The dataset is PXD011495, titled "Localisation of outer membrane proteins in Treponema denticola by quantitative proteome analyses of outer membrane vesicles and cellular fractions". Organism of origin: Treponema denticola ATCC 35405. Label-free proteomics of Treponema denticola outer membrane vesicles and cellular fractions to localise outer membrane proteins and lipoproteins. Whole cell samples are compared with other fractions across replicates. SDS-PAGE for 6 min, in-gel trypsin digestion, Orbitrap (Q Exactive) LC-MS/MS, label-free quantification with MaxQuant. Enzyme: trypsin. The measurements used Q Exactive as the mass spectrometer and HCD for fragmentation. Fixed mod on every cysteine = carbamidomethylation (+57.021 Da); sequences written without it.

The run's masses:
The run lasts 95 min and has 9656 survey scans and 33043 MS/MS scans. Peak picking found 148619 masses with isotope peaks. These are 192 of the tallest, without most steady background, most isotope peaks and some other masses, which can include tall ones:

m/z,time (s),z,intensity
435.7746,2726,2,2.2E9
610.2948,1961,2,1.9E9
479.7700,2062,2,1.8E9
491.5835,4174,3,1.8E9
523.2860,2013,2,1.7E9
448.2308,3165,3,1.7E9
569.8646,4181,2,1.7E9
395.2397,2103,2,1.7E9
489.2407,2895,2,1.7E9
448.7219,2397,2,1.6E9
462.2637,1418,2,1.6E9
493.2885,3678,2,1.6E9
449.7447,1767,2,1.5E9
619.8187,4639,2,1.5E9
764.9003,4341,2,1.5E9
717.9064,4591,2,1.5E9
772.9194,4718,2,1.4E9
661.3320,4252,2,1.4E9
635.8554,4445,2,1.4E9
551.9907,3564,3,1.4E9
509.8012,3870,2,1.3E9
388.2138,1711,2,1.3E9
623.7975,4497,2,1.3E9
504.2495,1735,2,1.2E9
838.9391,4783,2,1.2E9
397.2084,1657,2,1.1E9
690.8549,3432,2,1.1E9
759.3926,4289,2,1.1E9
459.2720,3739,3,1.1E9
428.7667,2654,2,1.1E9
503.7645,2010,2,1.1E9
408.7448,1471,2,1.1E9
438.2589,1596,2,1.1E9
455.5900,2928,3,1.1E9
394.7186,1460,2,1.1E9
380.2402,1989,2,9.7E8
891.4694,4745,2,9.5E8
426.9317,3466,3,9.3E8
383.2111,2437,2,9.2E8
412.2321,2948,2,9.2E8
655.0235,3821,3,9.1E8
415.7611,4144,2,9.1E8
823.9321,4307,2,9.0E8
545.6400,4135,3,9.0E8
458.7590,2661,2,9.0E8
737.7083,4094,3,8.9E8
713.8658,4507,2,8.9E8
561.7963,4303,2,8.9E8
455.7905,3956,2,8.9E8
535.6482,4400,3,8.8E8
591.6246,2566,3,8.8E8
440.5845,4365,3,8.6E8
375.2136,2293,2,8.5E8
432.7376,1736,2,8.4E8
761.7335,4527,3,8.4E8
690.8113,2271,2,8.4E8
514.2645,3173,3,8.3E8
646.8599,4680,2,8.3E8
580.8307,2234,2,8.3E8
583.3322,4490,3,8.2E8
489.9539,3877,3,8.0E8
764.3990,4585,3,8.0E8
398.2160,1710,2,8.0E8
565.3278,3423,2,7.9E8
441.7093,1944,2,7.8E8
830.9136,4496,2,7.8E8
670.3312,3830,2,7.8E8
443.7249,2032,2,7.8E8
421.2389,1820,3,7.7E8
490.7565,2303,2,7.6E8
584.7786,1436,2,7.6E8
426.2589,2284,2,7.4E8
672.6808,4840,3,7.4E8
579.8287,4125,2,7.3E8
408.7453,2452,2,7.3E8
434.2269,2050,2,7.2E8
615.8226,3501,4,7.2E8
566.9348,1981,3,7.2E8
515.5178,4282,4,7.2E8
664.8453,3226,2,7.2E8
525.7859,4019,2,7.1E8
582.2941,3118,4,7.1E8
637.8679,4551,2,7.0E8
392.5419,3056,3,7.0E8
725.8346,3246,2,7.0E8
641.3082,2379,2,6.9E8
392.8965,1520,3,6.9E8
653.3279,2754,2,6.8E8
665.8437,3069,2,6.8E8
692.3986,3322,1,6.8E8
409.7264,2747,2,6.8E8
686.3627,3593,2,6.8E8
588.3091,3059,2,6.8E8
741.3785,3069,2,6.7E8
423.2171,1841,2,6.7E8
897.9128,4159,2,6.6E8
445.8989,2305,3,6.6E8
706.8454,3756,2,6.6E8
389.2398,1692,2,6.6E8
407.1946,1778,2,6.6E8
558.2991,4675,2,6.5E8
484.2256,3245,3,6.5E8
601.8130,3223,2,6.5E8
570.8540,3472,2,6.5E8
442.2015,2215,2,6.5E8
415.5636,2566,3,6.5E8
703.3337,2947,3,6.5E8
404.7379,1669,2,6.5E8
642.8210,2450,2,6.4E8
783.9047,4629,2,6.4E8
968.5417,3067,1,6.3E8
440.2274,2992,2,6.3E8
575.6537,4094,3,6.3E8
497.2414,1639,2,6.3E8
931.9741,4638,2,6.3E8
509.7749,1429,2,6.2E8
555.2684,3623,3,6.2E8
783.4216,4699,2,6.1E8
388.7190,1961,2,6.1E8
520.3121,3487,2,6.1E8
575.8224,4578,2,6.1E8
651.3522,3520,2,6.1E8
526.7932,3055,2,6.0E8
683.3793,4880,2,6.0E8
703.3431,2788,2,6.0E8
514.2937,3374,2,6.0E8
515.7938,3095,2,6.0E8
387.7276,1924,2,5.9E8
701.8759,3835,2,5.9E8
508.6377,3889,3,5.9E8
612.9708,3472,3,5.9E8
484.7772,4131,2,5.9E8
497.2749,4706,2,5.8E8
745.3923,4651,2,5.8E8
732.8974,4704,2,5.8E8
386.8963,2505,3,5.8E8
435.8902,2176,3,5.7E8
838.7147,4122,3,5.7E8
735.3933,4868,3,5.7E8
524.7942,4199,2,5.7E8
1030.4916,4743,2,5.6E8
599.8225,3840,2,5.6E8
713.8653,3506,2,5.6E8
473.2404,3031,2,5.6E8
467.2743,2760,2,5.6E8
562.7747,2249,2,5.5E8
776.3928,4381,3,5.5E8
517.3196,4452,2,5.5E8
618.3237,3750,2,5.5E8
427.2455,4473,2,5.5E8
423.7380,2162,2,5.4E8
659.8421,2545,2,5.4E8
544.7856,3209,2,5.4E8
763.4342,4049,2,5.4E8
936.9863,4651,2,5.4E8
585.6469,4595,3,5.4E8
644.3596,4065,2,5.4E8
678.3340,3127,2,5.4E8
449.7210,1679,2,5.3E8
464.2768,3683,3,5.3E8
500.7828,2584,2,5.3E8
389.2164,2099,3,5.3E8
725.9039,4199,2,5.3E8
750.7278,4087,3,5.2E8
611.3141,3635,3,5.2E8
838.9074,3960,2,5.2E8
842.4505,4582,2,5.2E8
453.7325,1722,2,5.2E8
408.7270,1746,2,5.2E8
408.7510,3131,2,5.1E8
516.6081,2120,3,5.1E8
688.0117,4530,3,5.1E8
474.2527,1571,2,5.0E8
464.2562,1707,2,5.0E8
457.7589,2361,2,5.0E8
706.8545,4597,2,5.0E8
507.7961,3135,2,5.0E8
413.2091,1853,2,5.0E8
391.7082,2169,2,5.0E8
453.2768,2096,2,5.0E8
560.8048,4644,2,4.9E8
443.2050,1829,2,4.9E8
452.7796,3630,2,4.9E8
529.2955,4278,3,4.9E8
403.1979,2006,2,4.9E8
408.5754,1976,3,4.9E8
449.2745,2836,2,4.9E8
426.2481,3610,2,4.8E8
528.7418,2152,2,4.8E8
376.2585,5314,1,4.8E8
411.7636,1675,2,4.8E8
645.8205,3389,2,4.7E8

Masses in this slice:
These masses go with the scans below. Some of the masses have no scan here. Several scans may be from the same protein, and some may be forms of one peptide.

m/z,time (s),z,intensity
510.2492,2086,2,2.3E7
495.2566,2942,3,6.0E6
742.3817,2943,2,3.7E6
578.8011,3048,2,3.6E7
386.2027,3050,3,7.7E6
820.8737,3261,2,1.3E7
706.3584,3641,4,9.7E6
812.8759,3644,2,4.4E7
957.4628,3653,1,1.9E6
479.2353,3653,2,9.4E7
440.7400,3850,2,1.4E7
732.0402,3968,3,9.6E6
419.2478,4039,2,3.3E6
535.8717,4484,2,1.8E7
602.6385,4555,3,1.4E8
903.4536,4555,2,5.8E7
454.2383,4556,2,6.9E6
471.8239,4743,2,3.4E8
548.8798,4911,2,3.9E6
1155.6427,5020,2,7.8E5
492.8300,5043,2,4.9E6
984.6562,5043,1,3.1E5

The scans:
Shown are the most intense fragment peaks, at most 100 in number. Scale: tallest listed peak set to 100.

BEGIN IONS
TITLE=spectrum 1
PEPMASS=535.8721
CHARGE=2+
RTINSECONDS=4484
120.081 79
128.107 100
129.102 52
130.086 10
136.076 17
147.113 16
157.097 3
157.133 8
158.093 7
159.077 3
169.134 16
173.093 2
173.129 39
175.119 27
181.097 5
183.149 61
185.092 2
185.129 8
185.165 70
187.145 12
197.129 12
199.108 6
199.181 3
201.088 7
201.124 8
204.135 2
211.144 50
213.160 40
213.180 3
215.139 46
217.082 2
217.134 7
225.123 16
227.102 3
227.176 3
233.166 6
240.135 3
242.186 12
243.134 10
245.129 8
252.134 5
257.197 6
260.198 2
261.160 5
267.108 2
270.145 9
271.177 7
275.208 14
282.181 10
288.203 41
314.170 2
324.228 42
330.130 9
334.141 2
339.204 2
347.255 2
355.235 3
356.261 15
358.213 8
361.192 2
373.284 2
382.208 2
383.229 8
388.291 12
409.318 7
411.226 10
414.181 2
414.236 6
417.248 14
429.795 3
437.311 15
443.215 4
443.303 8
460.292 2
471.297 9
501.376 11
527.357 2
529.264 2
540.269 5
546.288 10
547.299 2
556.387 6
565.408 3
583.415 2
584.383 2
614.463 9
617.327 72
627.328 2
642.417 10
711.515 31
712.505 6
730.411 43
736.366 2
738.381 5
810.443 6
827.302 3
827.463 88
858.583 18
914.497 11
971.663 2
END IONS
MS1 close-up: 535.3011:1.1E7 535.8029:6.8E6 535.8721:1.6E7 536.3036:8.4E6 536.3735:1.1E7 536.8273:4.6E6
Top hit: VLFPLLLKK
Estimated probability: 0.99
Peak labels: 120.08 (Imm-F); 129.10 (y1-H2O); 130.09 (y1-NH3); 147.11 (y1); 185.17 (a2); 213.16 (b2); 257.20 (y2-H2O); 275.21 (y2); 324.23 (int. PLL); 356.26 (y6(2+)); 358.21 (int. LFP); 388.29 (y3); 429.80 (y7(2+)); 437.31 (int. PLLL); 471.30 (int. LFPL); 501.38 (y4); 527.36 (precursor-NH3(2+)); 565.41 (int. PLLLK); 614.46 (y5); 711.52 (y6); 858.58 (y7); 971.66 (y8)

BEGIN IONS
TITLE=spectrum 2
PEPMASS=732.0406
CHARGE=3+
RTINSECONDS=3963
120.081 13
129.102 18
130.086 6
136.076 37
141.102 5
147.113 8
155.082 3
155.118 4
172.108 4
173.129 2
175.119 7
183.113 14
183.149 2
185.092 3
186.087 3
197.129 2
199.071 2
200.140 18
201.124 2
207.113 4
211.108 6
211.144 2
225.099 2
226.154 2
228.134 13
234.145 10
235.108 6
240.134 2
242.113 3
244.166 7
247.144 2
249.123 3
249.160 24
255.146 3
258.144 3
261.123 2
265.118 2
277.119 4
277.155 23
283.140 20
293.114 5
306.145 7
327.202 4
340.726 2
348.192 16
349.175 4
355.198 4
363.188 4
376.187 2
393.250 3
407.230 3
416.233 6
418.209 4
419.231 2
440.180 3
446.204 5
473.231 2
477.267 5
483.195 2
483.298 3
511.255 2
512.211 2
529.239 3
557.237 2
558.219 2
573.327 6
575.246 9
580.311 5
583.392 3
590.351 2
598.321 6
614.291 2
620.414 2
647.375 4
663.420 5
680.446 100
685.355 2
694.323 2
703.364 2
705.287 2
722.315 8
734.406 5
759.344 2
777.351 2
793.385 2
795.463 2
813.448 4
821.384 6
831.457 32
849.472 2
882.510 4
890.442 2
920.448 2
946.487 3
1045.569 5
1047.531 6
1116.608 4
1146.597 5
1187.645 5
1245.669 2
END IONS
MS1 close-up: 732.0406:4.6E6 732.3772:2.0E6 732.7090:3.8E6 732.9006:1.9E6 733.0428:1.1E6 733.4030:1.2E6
Top hit: INPGQYEFVVTDPSGLKDSK
Estimated probability: 0.99
Peak labels: 120.08 (Imm-F); 129.10 (y1-H2O); 130.09 (y1-NH3); 136.08 (Imm-Y); 147.11 (y1); 200.14 (a2); 211.11 (b2-NH3); 228.13 (b2); 234.15 (y2); 240.13 (int. SGL-H2O); 242.11 (int. PSG); 258.14 (int. SGL); 283.14 (int. PGQ); 349.18 (y3); 355.20 (int. PSGL); 376.19 (int. EFV); 407.23 (y8-H2O(2+)); 416.23 (y8(2+)); 440.18 (int. YEF); 446.20 (int. PGQY); 477.27 (y4); 573.33 (y5-NH3); 575.25 (int. PGQYE); 590.35 (y5); 598.32 (int. PSGLKD); 647.38 (y6); 722.32 (int. PGQYEF); 734.41 (y7); 813.45 (y8-H2O); 831.46 (y8); 946.49 (y9); 1047.53 (y10); 1146.60 (y11); 1245.67 (y12)

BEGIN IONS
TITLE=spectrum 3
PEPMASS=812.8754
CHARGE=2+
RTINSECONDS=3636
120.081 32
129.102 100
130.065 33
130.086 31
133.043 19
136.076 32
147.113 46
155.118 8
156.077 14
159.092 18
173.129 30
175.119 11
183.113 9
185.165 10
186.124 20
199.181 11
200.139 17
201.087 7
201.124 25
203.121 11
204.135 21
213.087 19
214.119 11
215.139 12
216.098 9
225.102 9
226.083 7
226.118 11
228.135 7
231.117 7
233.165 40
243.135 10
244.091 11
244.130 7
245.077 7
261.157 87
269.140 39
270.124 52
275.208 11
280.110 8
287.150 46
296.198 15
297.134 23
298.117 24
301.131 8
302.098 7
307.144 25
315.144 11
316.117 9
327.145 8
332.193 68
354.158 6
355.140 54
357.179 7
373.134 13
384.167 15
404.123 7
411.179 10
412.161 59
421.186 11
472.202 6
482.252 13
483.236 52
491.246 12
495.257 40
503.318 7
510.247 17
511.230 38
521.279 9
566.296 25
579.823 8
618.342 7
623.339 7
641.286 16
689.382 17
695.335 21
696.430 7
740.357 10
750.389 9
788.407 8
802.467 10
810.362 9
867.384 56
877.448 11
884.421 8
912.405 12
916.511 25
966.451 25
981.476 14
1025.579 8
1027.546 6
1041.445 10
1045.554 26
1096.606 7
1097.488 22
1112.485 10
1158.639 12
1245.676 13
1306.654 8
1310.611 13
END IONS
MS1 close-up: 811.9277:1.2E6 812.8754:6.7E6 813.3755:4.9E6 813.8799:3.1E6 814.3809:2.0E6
Top hit: QWGGVMVGDEAYAGGK
Estimated probability: 0.99
Peak labels: 129.10 (y1-H2O); 130.09 (y1-NH3); 136.08 (Imm-Y); 147.11 (y1); 159.09 (Imm-W); 186.12 (y2-H2O); 201.09 (int. EA); 203.12 (int. VM-CO); 204.14 (y2); 214.12 (int. GGV); 231.12 (int. VM); 244.13 (y3-NH3); 245.08 (int. DE); 261.16 (y3); 287.15 (a2); 297.13 (b2-H2O); 298.12 (b2-NH3); 301.13 (int. WGG); 302.10 (int. GDE); 315.14 (b2); 332.19 (y4); 354.16 (b3-H2O); 355.14 (b3-NH3); 373.13 (int. GDEA); 411.18 (b4-H2O); 412.16 (b4-NH3); 495.26 (y5); 510.25 (b5-H2O); 511.23 (b5-NH3); 566.30 (y6); 641.29 (b6-H2O); 695.34 (y7); 740.36 (b7-H2O); 810.36 (y8); 867.38 (y9); 912.41 (b9-H2O); 966.45 (y10); 1041.45 (b10-H2O); 1097.49 (y11); 1112.49 (b11-H2O); 1310.61 (y14)

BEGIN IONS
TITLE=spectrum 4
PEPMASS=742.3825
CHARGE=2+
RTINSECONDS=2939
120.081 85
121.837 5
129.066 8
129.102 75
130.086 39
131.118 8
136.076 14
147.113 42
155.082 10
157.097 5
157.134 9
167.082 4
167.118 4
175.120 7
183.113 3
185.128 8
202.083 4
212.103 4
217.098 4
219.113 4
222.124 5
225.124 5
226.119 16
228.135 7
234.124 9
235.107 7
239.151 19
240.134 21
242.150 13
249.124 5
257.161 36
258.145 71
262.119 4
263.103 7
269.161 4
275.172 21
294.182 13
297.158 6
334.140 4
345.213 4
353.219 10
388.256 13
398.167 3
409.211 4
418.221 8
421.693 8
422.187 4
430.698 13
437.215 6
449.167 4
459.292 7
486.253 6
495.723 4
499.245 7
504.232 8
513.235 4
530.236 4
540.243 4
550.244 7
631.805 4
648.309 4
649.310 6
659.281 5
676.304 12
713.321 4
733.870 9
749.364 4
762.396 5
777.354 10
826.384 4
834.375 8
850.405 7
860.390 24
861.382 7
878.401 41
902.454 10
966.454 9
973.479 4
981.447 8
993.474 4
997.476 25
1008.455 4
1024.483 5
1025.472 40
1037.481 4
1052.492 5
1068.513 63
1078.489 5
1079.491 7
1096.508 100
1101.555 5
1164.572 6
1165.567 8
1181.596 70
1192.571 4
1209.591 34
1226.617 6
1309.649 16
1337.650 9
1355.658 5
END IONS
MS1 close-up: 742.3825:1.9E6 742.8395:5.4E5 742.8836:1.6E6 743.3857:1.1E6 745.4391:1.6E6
Top hit: NFREETTFALQK
Estimated probability: 0.99
Peak labels: 120.08 (Imm-F); 129.10 (y1-H2O); 130.09 (y1-NH3); 147.11 (y1); 157.13 (int. AL-CO); 185.13 (int. AL); 219.11 (int. FA); 234.12 (a2); 242.15 (int. LQ); 249.12 (int. TF); 257.16 (y2-H2O); 258.15 (y2-NH3); 262.12 (b2); 275.17 (y2); 388.26 (y3); 418.22 (b3); 430.70 (b7-H2O(2+)); 459.29 (y4); 504.23 (b8-H2O(2+)); 513.24 (b8(2+)); 530.24 (b4-NH3); 540.24 (b9-NH3(2+)); 648.31 (a5); 659.28 (b5-NH3); 676.30 (b5); 733.87 (precursor-NH3(2+)); 749.36 (a6); 777.35 (b6); 850.41 (a7); 860.39 (b7-H2O); 861.38 (b7-NH3); 878.40 (b7); 997.48 (a8); 1025.47 (b8); 1068.51 (a9); 1078.49 (b9-H2O); 1096.51 (b9); 1181.60 (a10); 1192.57 (b10-NH3); 1209.59 (b10); 1309.65 (a11); 1337.65 (b11)

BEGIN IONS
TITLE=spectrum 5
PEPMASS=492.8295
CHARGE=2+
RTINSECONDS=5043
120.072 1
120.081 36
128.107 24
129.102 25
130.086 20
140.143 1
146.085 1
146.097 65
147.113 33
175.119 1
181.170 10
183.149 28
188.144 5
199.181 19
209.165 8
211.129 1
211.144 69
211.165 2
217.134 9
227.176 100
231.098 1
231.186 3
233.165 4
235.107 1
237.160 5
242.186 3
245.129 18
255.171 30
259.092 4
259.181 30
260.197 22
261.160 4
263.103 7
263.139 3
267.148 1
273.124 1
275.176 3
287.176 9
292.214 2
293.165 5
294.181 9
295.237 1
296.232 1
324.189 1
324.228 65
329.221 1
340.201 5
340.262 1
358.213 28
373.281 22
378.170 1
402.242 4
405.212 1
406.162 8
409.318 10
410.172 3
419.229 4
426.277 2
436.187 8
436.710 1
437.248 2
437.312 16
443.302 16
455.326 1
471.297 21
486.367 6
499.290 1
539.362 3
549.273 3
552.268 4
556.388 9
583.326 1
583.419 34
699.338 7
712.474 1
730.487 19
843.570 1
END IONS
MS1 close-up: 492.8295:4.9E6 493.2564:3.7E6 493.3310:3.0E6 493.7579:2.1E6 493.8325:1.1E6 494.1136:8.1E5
Top hit: [Acetyl]-VLFPLLLK
Estimated probability: 0.90
Peak labels: 120.08 (Imm-F); 129.10 (y1-H2O); 130.09 (y1-NH3); 147.11 (y1); 227.18 (a2); 237.16 (b2-H2O); 242.19 (y2-H2O); 255.17 (b2); 260.20 (y2); 292.21 (y5(2+)); 324.23 (int. PLL); 340.26 (int. LLL); 358.21 (int. LFP); 373.28 (y3); 402.24 (b3); 437.31 (int. PLLL); 471.30 (a4); 486.37 (y4); 499.29 (b4); 583.42 (y5); 730.49 (y6); 843.57 (y7)

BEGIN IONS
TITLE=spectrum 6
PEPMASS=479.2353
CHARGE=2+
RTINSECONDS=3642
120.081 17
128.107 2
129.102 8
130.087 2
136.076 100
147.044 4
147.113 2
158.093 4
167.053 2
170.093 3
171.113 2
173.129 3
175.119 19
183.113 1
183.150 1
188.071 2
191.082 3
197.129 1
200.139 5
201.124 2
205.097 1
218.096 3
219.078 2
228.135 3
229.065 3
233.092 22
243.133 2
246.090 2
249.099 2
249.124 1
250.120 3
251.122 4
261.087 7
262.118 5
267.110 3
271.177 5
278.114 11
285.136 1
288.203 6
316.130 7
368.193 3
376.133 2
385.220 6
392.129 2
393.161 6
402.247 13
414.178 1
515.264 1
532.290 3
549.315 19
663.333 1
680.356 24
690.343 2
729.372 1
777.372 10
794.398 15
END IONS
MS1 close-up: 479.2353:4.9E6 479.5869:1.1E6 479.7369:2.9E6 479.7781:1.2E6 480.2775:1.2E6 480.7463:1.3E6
Top hit: YNMFNLR
Estimated probability: 0.99
Peak labels: 120.08 (Imm-F); 136.08 (Imm-Y); 158.09 (y1-NH3); 175.12 (y1); 200.14 (int. NL-CO); 218.10 (int. NM-CO); 228.14 (int. NL); 246.09 (int. NM); 250.12 (a2); 261.09 (b2-NH3); 262.12 (int. FN); 271.18 (y2-NH3); 278.11 (b2); 288.20 (y2); 385.22 (y3-NH3); 392.13 (b3-NH3); 393.16 (int. NMF); 402.25 (y3); 532.29 (y4-NH3); 549.32 (y4); 663.33 (y5-NH3); 680.36 (y5); 777.37 (y6-NH3); 794.40 (y6)

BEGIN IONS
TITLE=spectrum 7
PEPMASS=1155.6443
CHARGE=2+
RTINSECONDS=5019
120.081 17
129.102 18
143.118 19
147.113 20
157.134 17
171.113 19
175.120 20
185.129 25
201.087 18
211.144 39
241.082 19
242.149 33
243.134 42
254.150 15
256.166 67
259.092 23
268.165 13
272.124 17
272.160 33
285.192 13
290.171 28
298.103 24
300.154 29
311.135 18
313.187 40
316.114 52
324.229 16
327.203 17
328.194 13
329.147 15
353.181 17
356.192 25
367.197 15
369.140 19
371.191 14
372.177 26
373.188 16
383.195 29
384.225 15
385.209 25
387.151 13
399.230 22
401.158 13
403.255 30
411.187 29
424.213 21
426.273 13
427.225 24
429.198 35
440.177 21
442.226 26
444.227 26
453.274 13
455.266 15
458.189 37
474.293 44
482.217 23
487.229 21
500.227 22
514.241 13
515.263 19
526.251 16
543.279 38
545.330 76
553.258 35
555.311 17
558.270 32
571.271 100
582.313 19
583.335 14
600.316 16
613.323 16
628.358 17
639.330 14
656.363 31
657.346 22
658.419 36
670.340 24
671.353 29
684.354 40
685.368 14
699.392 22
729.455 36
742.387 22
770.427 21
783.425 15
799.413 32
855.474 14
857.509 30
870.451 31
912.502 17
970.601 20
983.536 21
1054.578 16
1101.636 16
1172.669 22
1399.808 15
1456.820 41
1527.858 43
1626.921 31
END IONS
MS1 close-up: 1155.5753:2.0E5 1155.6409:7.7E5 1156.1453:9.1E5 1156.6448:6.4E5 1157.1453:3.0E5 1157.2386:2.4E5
Top hit: unidentified

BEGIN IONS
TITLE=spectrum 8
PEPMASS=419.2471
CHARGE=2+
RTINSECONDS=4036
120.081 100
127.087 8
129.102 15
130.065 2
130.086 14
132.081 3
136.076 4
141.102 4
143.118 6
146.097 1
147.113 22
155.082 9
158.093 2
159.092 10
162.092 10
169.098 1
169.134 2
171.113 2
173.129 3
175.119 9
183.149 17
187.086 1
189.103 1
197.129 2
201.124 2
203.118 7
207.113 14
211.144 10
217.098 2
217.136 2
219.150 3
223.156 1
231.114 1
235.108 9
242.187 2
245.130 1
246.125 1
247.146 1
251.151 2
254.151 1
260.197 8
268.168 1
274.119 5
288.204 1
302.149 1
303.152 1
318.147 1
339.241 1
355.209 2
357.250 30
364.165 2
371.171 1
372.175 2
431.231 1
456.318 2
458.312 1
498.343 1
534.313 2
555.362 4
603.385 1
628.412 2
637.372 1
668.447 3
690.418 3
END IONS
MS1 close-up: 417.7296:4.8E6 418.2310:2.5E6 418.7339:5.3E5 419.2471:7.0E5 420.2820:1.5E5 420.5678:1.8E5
Top hit: FSFVPIK
Estimated probability: 0.99
Peak labels: 120.08 (Imm-F); 129.10 (y1-H2O); 130.09 (y1-NH3); 147.11 (y1); 169.13 (int. VP-CO); 183.15 (int. PI-CO); 197.13 (int. VP); 207.11 (a2); 211.14 (int. PI); 217.10 (b2-H2O); 219.15 (int. FV-CO); 235.11 (b2); 242.19 (y2-H2O); 247.15 (int. FV); 260.20 (y2); 339.24 (y3-H2O); 357.25 (y3); 364.17 (b3-H2O); 431.23 (int. SFVP); 456.32 (y4); 603.39 (y5); 690.42 (y6)

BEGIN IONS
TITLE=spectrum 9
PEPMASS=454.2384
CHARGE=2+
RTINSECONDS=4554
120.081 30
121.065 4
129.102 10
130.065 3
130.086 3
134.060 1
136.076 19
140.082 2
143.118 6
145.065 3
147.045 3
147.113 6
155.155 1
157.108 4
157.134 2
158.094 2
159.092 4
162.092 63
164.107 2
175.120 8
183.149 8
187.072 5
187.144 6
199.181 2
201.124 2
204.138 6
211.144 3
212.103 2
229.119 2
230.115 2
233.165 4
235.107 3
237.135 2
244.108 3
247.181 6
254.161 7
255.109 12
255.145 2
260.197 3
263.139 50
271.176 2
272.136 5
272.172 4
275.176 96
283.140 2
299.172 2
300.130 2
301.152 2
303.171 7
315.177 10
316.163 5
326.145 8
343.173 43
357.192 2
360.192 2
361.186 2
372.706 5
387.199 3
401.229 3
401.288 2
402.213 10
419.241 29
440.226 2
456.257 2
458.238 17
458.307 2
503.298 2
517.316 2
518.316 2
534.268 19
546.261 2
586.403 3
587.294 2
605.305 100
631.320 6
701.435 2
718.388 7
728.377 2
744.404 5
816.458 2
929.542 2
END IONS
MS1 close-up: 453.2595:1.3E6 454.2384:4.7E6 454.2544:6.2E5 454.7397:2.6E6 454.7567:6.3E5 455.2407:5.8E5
Top hit: YVPEPFR
Estimated probability: 0.35
Peak labels: 120.08 (Imm-F); 136.08 (Imm-Y); 157.11 (y1-H2O); 158.09 (y1-NH3); 175.12 (y1); 263.14 (b2); 360.19 (b3); 372.71 (y6(2+)); 401.23 (y3-H2O); 402.21 (y3-NH3); 419.24 (y3); 744.40 (y6)

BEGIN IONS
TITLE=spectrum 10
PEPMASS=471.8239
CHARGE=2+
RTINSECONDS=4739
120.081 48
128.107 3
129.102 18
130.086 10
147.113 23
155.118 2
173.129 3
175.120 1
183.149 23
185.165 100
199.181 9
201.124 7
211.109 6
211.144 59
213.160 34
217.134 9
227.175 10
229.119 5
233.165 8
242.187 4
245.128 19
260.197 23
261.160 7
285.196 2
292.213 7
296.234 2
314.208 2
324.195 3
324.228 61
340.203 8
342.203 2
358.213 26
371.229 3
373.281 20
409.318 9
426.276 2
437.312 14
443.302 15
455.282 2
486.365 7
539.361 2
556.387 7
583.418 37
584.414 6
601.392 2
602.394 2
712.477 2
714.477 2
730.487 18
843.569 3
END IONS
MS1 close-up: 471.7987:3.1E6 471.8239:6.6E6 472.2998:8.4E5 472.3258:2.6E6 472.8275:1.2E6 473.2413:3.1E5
Against scan 5, this peptide measures about 42.01 Da lighter. Recurring here: scan 5's y1, y2, y3, y4, y5, y5(2+), y6 and y7. Moved by the same mass: that scan's b2 to 213.16.
Top hit: VLFPLLLK
Estimated probability: 0.99
Peak labels: 120.08 (Imm-F); 129.10 (y1-H2O); 130.09 (y1-NH3); 147.11 (y1); 183.15 (int. PL-CO); 185.17 (a2); 199.18 (int. LL-CO); 211.14 (int. PL); 213.16 (b2); 217.13 (int. FP-CO); 227.18 (int. LL); 233.17 (int. LF-CO); 242.19 (y2-H2O); 245.13 (int. FP); 260.20 (y2); 261.16 (int. LF); 292.21 (y5(2+)); 324.23 (int. PLL); 358.21 (int. LFP); 373.28 (y3); 437.31 (int. PLLL); 486.37 (y4); 583.42 (y5); 730.49 (y6); 843.57 (y7)

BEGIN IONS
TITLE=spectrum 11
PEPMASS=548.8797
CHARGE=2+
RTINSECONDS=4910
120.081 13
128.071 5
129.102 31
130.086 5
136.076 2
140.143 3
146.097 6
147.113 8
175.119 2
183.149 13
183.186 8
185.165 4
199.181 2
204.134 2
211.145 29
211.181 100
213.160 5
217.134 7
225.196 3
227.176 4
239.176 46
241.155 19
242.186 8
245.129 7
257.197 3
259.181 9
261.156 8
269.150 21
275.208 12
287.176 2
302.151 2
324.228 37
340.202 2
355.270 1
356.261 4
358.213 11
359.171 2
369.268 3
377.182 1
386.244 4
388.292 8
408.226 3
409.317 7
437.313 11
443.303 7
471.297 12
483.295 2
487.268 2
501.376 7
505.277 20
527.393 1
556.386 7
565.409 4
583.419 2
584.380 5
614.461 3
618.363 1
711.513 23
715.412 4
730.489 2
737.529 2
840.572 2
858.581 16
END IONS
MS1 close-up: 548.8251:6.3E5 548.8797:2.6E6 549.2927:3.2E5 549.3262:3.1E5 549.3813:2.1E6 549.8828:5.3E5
Relative to scan 1, the neutral mass is about 26.02 Da heavier. The peaks in common include scan 1's y1, y2, y3, y4, y5, y6, y6(2+) and y7. Shifted by that mass: scan 1's b2 to 239.18.
Top hit: [Delta:H(2)C(2)]-VLFPLLLKK
Estimated probability: 0.80
Peak labels: 120.08 (Imm-F); 129.10 (y1-H2O); 130.09 (y1-NH3); 147.11 (y1); 183.15 (int. PL-CO); 199.18 (int. LL-CO); 211.15 (int. PL); 211.18 (a2); 217.13 (int. FP-CO); 227.18 (int. LL); 239.18 (b2); 242.19 (int. LK); 245.13 (int. FP); 257.20 (y2-H2O); 275.21 (y2); 324.23 (int. PLL); 355.27 (int. LLK); 356.26 (y6(2+)); 358.21 (int. LFP); 386.24 (b3); 388.29 (y3); 437.31 (int. PLLL); 471.30 (int. LFPL); 483.30 (b4); 501.38 (y4); 565.41 (int. PLLLK); 614.46 (y5); 711.51 (y6); 858.58 (y7)

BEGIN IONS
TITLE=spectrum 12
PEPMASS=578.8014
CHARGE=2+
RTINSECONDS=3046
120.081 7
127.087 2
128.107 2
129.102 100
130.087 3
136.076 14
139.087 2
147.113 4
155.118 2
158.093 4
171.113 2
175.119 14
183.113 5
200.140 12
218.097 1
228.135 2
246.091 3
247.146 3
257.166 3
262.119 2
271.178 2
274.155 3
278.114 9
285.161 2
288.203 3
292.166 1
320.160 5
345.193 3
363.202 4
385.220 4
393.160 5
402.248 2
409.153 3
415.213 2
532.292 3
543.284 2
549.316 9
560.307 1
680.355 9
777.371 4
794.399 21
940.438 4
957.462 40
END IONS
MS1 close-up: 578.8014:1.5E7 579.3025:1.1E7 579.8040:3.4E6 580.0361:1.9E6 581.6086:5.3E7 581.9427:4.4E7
Compared with scan 6, the neutral mass is about 199.13 Da heavier. The peaks in common include scan 6's y1, y2, y3, y4, y5 and y6.
Top hit: AKYNMFNLR
Estimated probability: 0.99
Peak labels: 120.08 (Imm-F); 136.08 (Imm-Y); 158.09 (y1-NH3); 175.12 (y1); 183.11 (b2-NH3); 200.14 (b2); 218.10 (int. NM-CO); 228.14 (int. NL); 246.09 (int. NM); 262.12 (int. FN); 271.18 (y2-NH3); 278.11 (int. YN); 288.20 (y2); 292.17 (int. KY); 345.19 (b3-H2O); 363.20 (b3); 385.22 (y3-NH3); 393.16 (int. NMF); 402.25 (y3); 409.15 (int. YNM); 532.29 (y4-NH3); 543.28 (y8(2+)); 549.32 (y4); 680.36 (y5); 777.37 (y6-NH3); 794.40 (y6); 940.44 (y7-NH3); 957.46 (y7)

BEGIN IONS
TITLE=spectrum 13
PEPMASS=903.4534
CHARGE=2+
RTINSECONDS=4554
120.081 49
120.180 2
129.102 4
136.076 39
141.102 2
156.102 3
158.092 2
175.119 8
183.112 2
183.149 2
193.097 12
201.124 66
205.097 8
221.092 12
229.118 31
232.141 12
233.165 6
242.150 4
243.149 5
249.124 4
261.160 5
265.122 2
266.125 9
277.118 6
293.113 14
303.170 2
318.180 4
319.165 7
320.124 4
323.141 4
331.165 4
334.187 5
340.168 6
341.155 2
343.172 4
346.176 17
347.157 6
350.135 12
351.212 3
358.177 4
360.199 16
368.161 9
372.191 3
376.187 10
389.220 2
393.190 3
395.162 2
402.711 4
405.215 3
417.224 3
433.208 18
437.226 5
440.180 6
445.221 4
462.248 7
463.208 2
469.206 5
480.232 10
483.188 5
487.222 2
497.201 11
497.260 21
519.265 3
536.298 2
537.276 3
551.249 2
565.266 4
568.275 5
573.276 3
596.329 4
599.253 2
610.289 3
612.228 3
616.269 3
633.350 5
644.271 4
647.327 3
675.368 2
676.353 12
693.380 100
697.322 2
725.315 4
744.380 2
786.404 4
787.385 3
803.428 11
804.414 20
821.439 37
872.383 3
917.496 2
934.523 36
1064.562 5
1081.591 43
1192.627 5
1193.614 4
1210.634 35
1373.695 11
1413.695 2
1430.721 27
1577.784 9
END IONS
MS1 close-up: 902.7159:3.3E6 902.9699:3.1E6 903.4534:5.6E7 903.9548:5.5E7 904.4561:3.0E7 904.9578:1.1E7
Top hit: DIFGYEFIQPVHQGR
Estimated probability: 0.99
Peak labels: 120.08 (Imm-F); 136.08 (Imm-Y); 158.09 (y1-NH3); 175.12 (y1); 193.10 (int. GY-CO); 201.12 (a2); 205.10 (int. FG); 221.09 (int. GY); 229.12 (b2); 232.14 (y2); 233.17 (int. IF-CO); 242.15 (int. IQ); 249.12 (int. EF-CO); 261.16 (int. IF); 266.13 (int. HQ); 277.12 (int. EF); 293.11 (int. YE); 318.18 (int. IFG); 334.19 (int. PVH); 343.17 (y3-NH3); 350.14 (int. GYE); 358.18 (b3-H2O); 360.20 (y3); 368.16 (int. FGY); 376.19 (b3); 389.22 (int. FIQ); 402.71 (y7-NH3(2+)); 405.22 (a4); 433.21 (b4); 440.18 (int. YEF); 462.25 (int. QPVH); 480.23 (y4-NH3); 497.20 (int. FGYE); 497.26 (y4); 519.27 (int. PVHQG); 596.33 (y5); 676.35 (y6-NH3); 693.38 (y6); 697.32 (a6); 725.32 (b6); 804.41 (y7-NH3); 821.44 (y7); 872.38 (b7); 917.50 (y8-NH3); 934.52 (y8); 1064.56 (y9-NH3); 1081.59 (y9); 1192.63 (y10-H2O); 1193.61 (y10-NH3); 1210.63 (y10); 1373.70 (y11); 1413.70 (y12-NH3); 1430.72 (y12); 1577.78 (y13)

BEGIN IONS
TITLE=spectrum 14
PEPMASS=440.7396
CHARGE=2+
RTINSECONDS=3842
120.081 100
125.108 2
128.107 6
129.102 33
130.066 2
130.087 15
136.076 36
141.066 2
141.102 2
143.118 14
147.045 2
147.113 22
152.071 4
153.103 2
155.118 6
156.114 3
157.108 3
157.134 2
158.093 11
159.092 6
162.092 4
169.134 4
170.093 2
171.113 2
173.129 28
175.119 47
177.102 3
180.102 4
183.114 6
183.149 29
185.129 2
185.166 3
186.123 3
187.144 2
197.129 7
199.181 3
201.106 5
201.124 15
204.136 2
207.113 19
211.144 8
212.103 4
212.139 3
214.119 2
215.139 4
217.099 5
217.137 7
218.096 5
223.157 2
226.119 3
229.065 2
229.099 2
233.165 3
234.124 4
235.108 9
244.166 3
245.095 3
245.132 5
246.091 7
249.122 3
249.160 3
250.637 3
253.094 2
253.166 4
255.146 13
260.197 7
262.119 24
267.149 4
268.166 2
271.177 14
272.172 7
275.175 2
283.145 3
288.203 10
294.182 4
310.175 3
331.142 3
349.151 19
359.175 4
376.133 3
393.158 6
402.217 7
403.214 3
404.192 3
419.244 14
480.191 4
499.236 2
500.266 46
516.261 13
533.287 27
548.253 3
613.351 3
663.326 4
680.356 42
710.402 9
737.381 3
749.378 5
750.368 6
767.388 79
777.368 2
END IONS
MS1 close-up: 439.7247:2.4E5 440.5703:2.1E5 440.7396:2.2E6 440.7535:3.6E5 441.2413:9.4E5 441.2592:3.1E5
Top hit: ISFNMLR
Estimated probability: 0.99
Peak labels: 120.08 (Imm-F); 157.11 (y1-H2O); 158.09 (y1-NH3); 173.13 (a2); 175.12 (y1); 183.11 (b2-H2O); 201.12 (b2); 207.11 (int. SF-CO); 217.10 (int. SF-H2O); 217.14 (int. ML-CO); 218.10 (int. NM-CO); 234.12 (int. FN-CO); 235.11 (int. SF); 245.13 (int. ML); 246.09 (int. NM); 262.12 (int. FN); 267.15 (y4(2+)); 271.18 (y2-NH3); 288.20 (y2); 331.14 (int. SFN-H2O); 349.15 (int. SFN); 359.18 (int. NML); 393.16 (int. FNM); 402.22 (y3-NH3); 419.24 (y3); 480.19 (int. SFNM); 516.26 (y4-NH3); 533.29 (y4); 663.33 (y5-NH3); 680.36 (y5); 749.38 (y6-H2O); 750.37 (y6-NH3); 767.39 (y6)

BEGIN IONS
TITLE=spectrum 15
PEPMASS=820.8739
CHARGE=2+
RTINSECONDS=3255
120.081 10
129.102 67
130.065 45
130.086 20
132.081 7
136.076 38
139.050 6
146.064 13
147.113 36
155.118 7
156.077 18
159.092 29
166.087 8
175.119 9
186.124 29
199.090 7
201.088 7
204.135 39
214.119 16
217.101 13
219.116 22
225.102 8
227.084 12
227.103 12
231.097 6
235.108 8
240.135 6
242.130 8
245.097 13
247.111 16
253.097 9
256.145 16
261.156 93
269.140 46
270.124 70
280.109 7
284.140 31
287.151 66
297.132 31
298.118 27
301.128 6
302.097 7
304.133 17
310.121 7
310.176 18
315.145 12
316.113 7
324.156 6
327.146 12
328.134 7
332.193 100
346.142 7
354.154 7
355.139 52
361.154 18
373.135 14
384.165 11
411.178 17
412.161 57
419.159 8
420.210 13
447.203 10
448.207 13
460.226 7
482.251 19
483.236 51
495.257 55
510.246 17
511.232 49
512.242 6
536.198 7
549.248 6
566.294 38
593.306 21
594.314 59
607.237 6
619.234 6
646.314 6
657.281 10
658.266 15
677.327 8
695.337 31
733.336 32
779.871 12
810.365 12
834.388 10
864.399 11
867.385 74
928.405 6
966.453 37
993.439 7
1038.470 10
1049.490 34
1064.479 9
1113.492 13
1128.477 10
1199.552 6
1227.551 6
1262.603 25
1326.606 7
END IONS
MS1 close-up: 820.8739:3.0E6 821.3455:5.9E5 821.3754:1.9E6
Against scan 3, this peptide measures about 16.00 Da heavier. The peaks in common include scan 3's y3, y4, y5, y6, y7, y8, y9 and y10. Moved by the same mass: that scan's y11 to 1113.49, y14 to 1326.61.
Top hit: QWGGVM[Oxidation]VGDEAYAGGK
Estimated probability: 0.99
Peak labels: 129.10 (y1-H2O); 130.09 (y1-NH3); 136.08 (Imm-Y); 147.11 (y1); 159.09 (Imm-W); 186.12 (y2-H2O); 201.09 (int. EA); 204.14 (y2); 214.12 (int. GGV); 219.12 (int. VM[Oxidation]-CO); 235.11 (int. AY); 247.11 (int. VM[Oxidation]); 261.16 (y3); 287.15 (a2); 297.13 (b2-H2O); 298.12 (b2-NH3); 301.13 (int. WGG); 302.10 (int. GDE); 304.13 (int. GVM[Oxidation]); 315.15 (b2); 316.11 (int. DEA); 332.19 (y4); 354.15 (b3-H2O); 355.14 (b3-NH3); 361.15 (int. GGVM[Oxidation]); 373.14 (int. GDEA); 411.18 (b4-H2O); 412.16 (b4-NH3); 419.16 (int. M[Oxidation]VGD); 495.26 (y5); 510.25 (b5-H2O); 511.23 (b5-NH3); 566.29 (y6); 657.28 (b6-H2O); 658.27 (b6-NH3); 677.33 (y7-H2O); 695.34 (y7); 810.37 (y8); 867.39 (y9); 928.41 (b9-H2O); 966.45 (y10); 1049.49 (y11-CH4SO); 1113.49 (y11); 1128.48 (b11-H2O); 1262.60 (y14-CH4SO); 1326.61 (y14)

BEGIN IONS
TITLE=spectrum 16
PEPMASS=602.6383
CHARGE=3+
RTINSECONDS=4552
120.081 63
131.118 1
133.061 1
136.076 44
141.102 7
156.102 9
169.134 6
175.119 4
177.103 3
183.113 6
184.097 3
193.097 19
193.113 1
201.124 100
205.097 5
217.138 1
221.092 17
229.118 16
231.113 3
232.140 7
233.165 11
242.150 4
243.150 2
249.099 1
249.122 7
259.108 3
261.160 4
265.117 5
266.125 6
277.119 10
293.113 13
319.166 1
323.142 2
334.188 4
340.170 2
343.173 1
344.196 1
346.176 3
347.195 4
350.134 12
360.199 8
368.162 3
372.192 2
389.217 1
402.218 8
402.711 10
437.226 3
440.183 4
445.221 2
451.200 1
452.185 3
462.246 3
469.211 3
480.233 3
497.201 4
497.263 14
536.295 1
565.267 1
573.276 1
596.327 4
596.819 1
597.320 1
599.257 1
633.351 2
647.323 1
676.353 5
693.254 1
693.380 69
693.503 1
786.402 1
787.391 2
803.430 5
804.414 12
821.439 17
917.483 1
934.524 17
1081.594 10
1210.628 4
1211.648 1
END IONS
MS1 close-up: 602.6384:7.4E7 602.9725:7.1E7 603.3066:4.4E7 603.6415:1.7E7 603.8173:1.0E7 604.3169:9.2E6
The same neutral mass as scan 13, at another charge and at about the same time. Recurring here: that scan's y3, y4, y5, y6, y7, y8, y9 and y10.
Top hit: DIFGYEFIQPVHQGR
Estimated probability: 0.99
Peak labels: 120.08 (Imm-F); 136.08 (Imm-Y); 175.12 (y1); 177.10 (int. FG-CO); 193.10 (int. GY-CO); 201.12 (a2); 205.10 (int. FG); 221.09 (int. GY); 229.12 (b2); 232.14 (y2); 233.17 (int. IF-CO); 242.15 (int. IQ); 249.12 (int. EF-CO); 259.11 (int. EF-H2O); 261.16 (int. IF); 265.12 (int. YE-CO); 266.13 (int. HQ); 277.12 (int. EF); 293.11 (int. YE); 334.19 (int. PVH); 343.17 (y3-NH3); 347.20 (y6(2+)); 350.13 (int. GYE); 360.20 (y3); 368.16 (int. FGY); 389.22 (int. FIQ); 402.71 (y7-NH3(2+)); 440.18 (int. YEF); 462.25 (int. QPVH); 480.23 (y4-NH3); 497.20 (int. FGYE); 497.26 (y4); 596.33 (y5); 596.82 (y10-H2O(2+)); 597.32 (y10-H2O(2+) M+1); 676.35 (y6-NH3); 693.38 (y6); 804.41 (y7-NH3); 821.44 (y7); 934.52 (y8); 1081.59 (y9); 1210.63 (y10)

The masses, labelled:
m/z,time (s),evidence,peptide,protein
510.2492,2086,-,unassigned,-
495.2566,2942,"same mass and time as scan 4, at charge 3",NFREETTFALQK,IPT/TIG domain-containing protein (Q73L81)
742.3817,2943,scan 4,NFREETTFALQK,IPT/TIG domain-containing protein (Q73L81)
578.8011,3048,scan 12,AKYNMFNLR,tnaA
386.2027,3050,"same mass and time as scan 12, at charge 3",AKYNMFNLR,tnaA
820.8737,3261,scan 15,QWGGVM[Oxidation]VGDEAYAGGK,tnaA
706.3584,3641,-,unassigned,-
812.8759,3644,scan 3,QWGGVMVGDEAYAGGK,tnaA
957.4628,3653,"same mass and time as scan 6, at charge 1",YNMFNLR,tnaA
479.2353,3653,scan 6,YNMFNLR,tnaA
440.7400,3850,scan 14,ISFNMLR,IPT/TIG domain-containing protein (Q73L81)
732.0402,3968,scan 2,INPGQYEFVVTDPSGLKDSK,IPT/TIG domain-containing protein (Q73L81)
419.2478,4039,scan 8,FSFVPIK,IPT/TIG domain-containing protein (Q73L81)
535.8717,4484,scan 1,VLFPLLLKK,tnaA
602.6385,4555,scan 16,DIFGYEFIQPVHQGR,tnaA
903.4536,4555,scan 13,DIFGYEFIQPVHQGR,tnaA
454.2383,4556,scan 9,YVPEPFR (only a guess),"tnaA, if the peptide is right"
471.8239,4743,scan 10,VLFPLLLK,tnaA
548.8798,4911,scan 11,[Delta:H(2)C(2)]-VLFPLLLKK (uncertain),"tnaA, if the peptide is right"
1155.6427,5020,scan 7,unassigned,-
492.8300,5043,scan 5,[Acetyl]-VLFPLLLK,tnaA
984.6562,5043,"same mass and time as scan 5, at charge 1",[Acetyl]-VLFPLLLK,tnaA

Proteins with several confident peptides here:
- Scans 1, 3, 5, 6, 10, 12, 13, 15 and 16: 6 peptides of Tryptophanase (tnaA, Q73R41). These scans cover residues 32-40, 61-76, 87-101 and 106-114 of its 459 residues. Scans 9 and 11 may belong here too.
- Scans 2, 4, 8 and 14: 4 peptides of IPT/TIG domain-containing protein (TDE_1984, Q73L81). These scans cover residues 163-174, 196-222 and 269-275 of its 403 residues.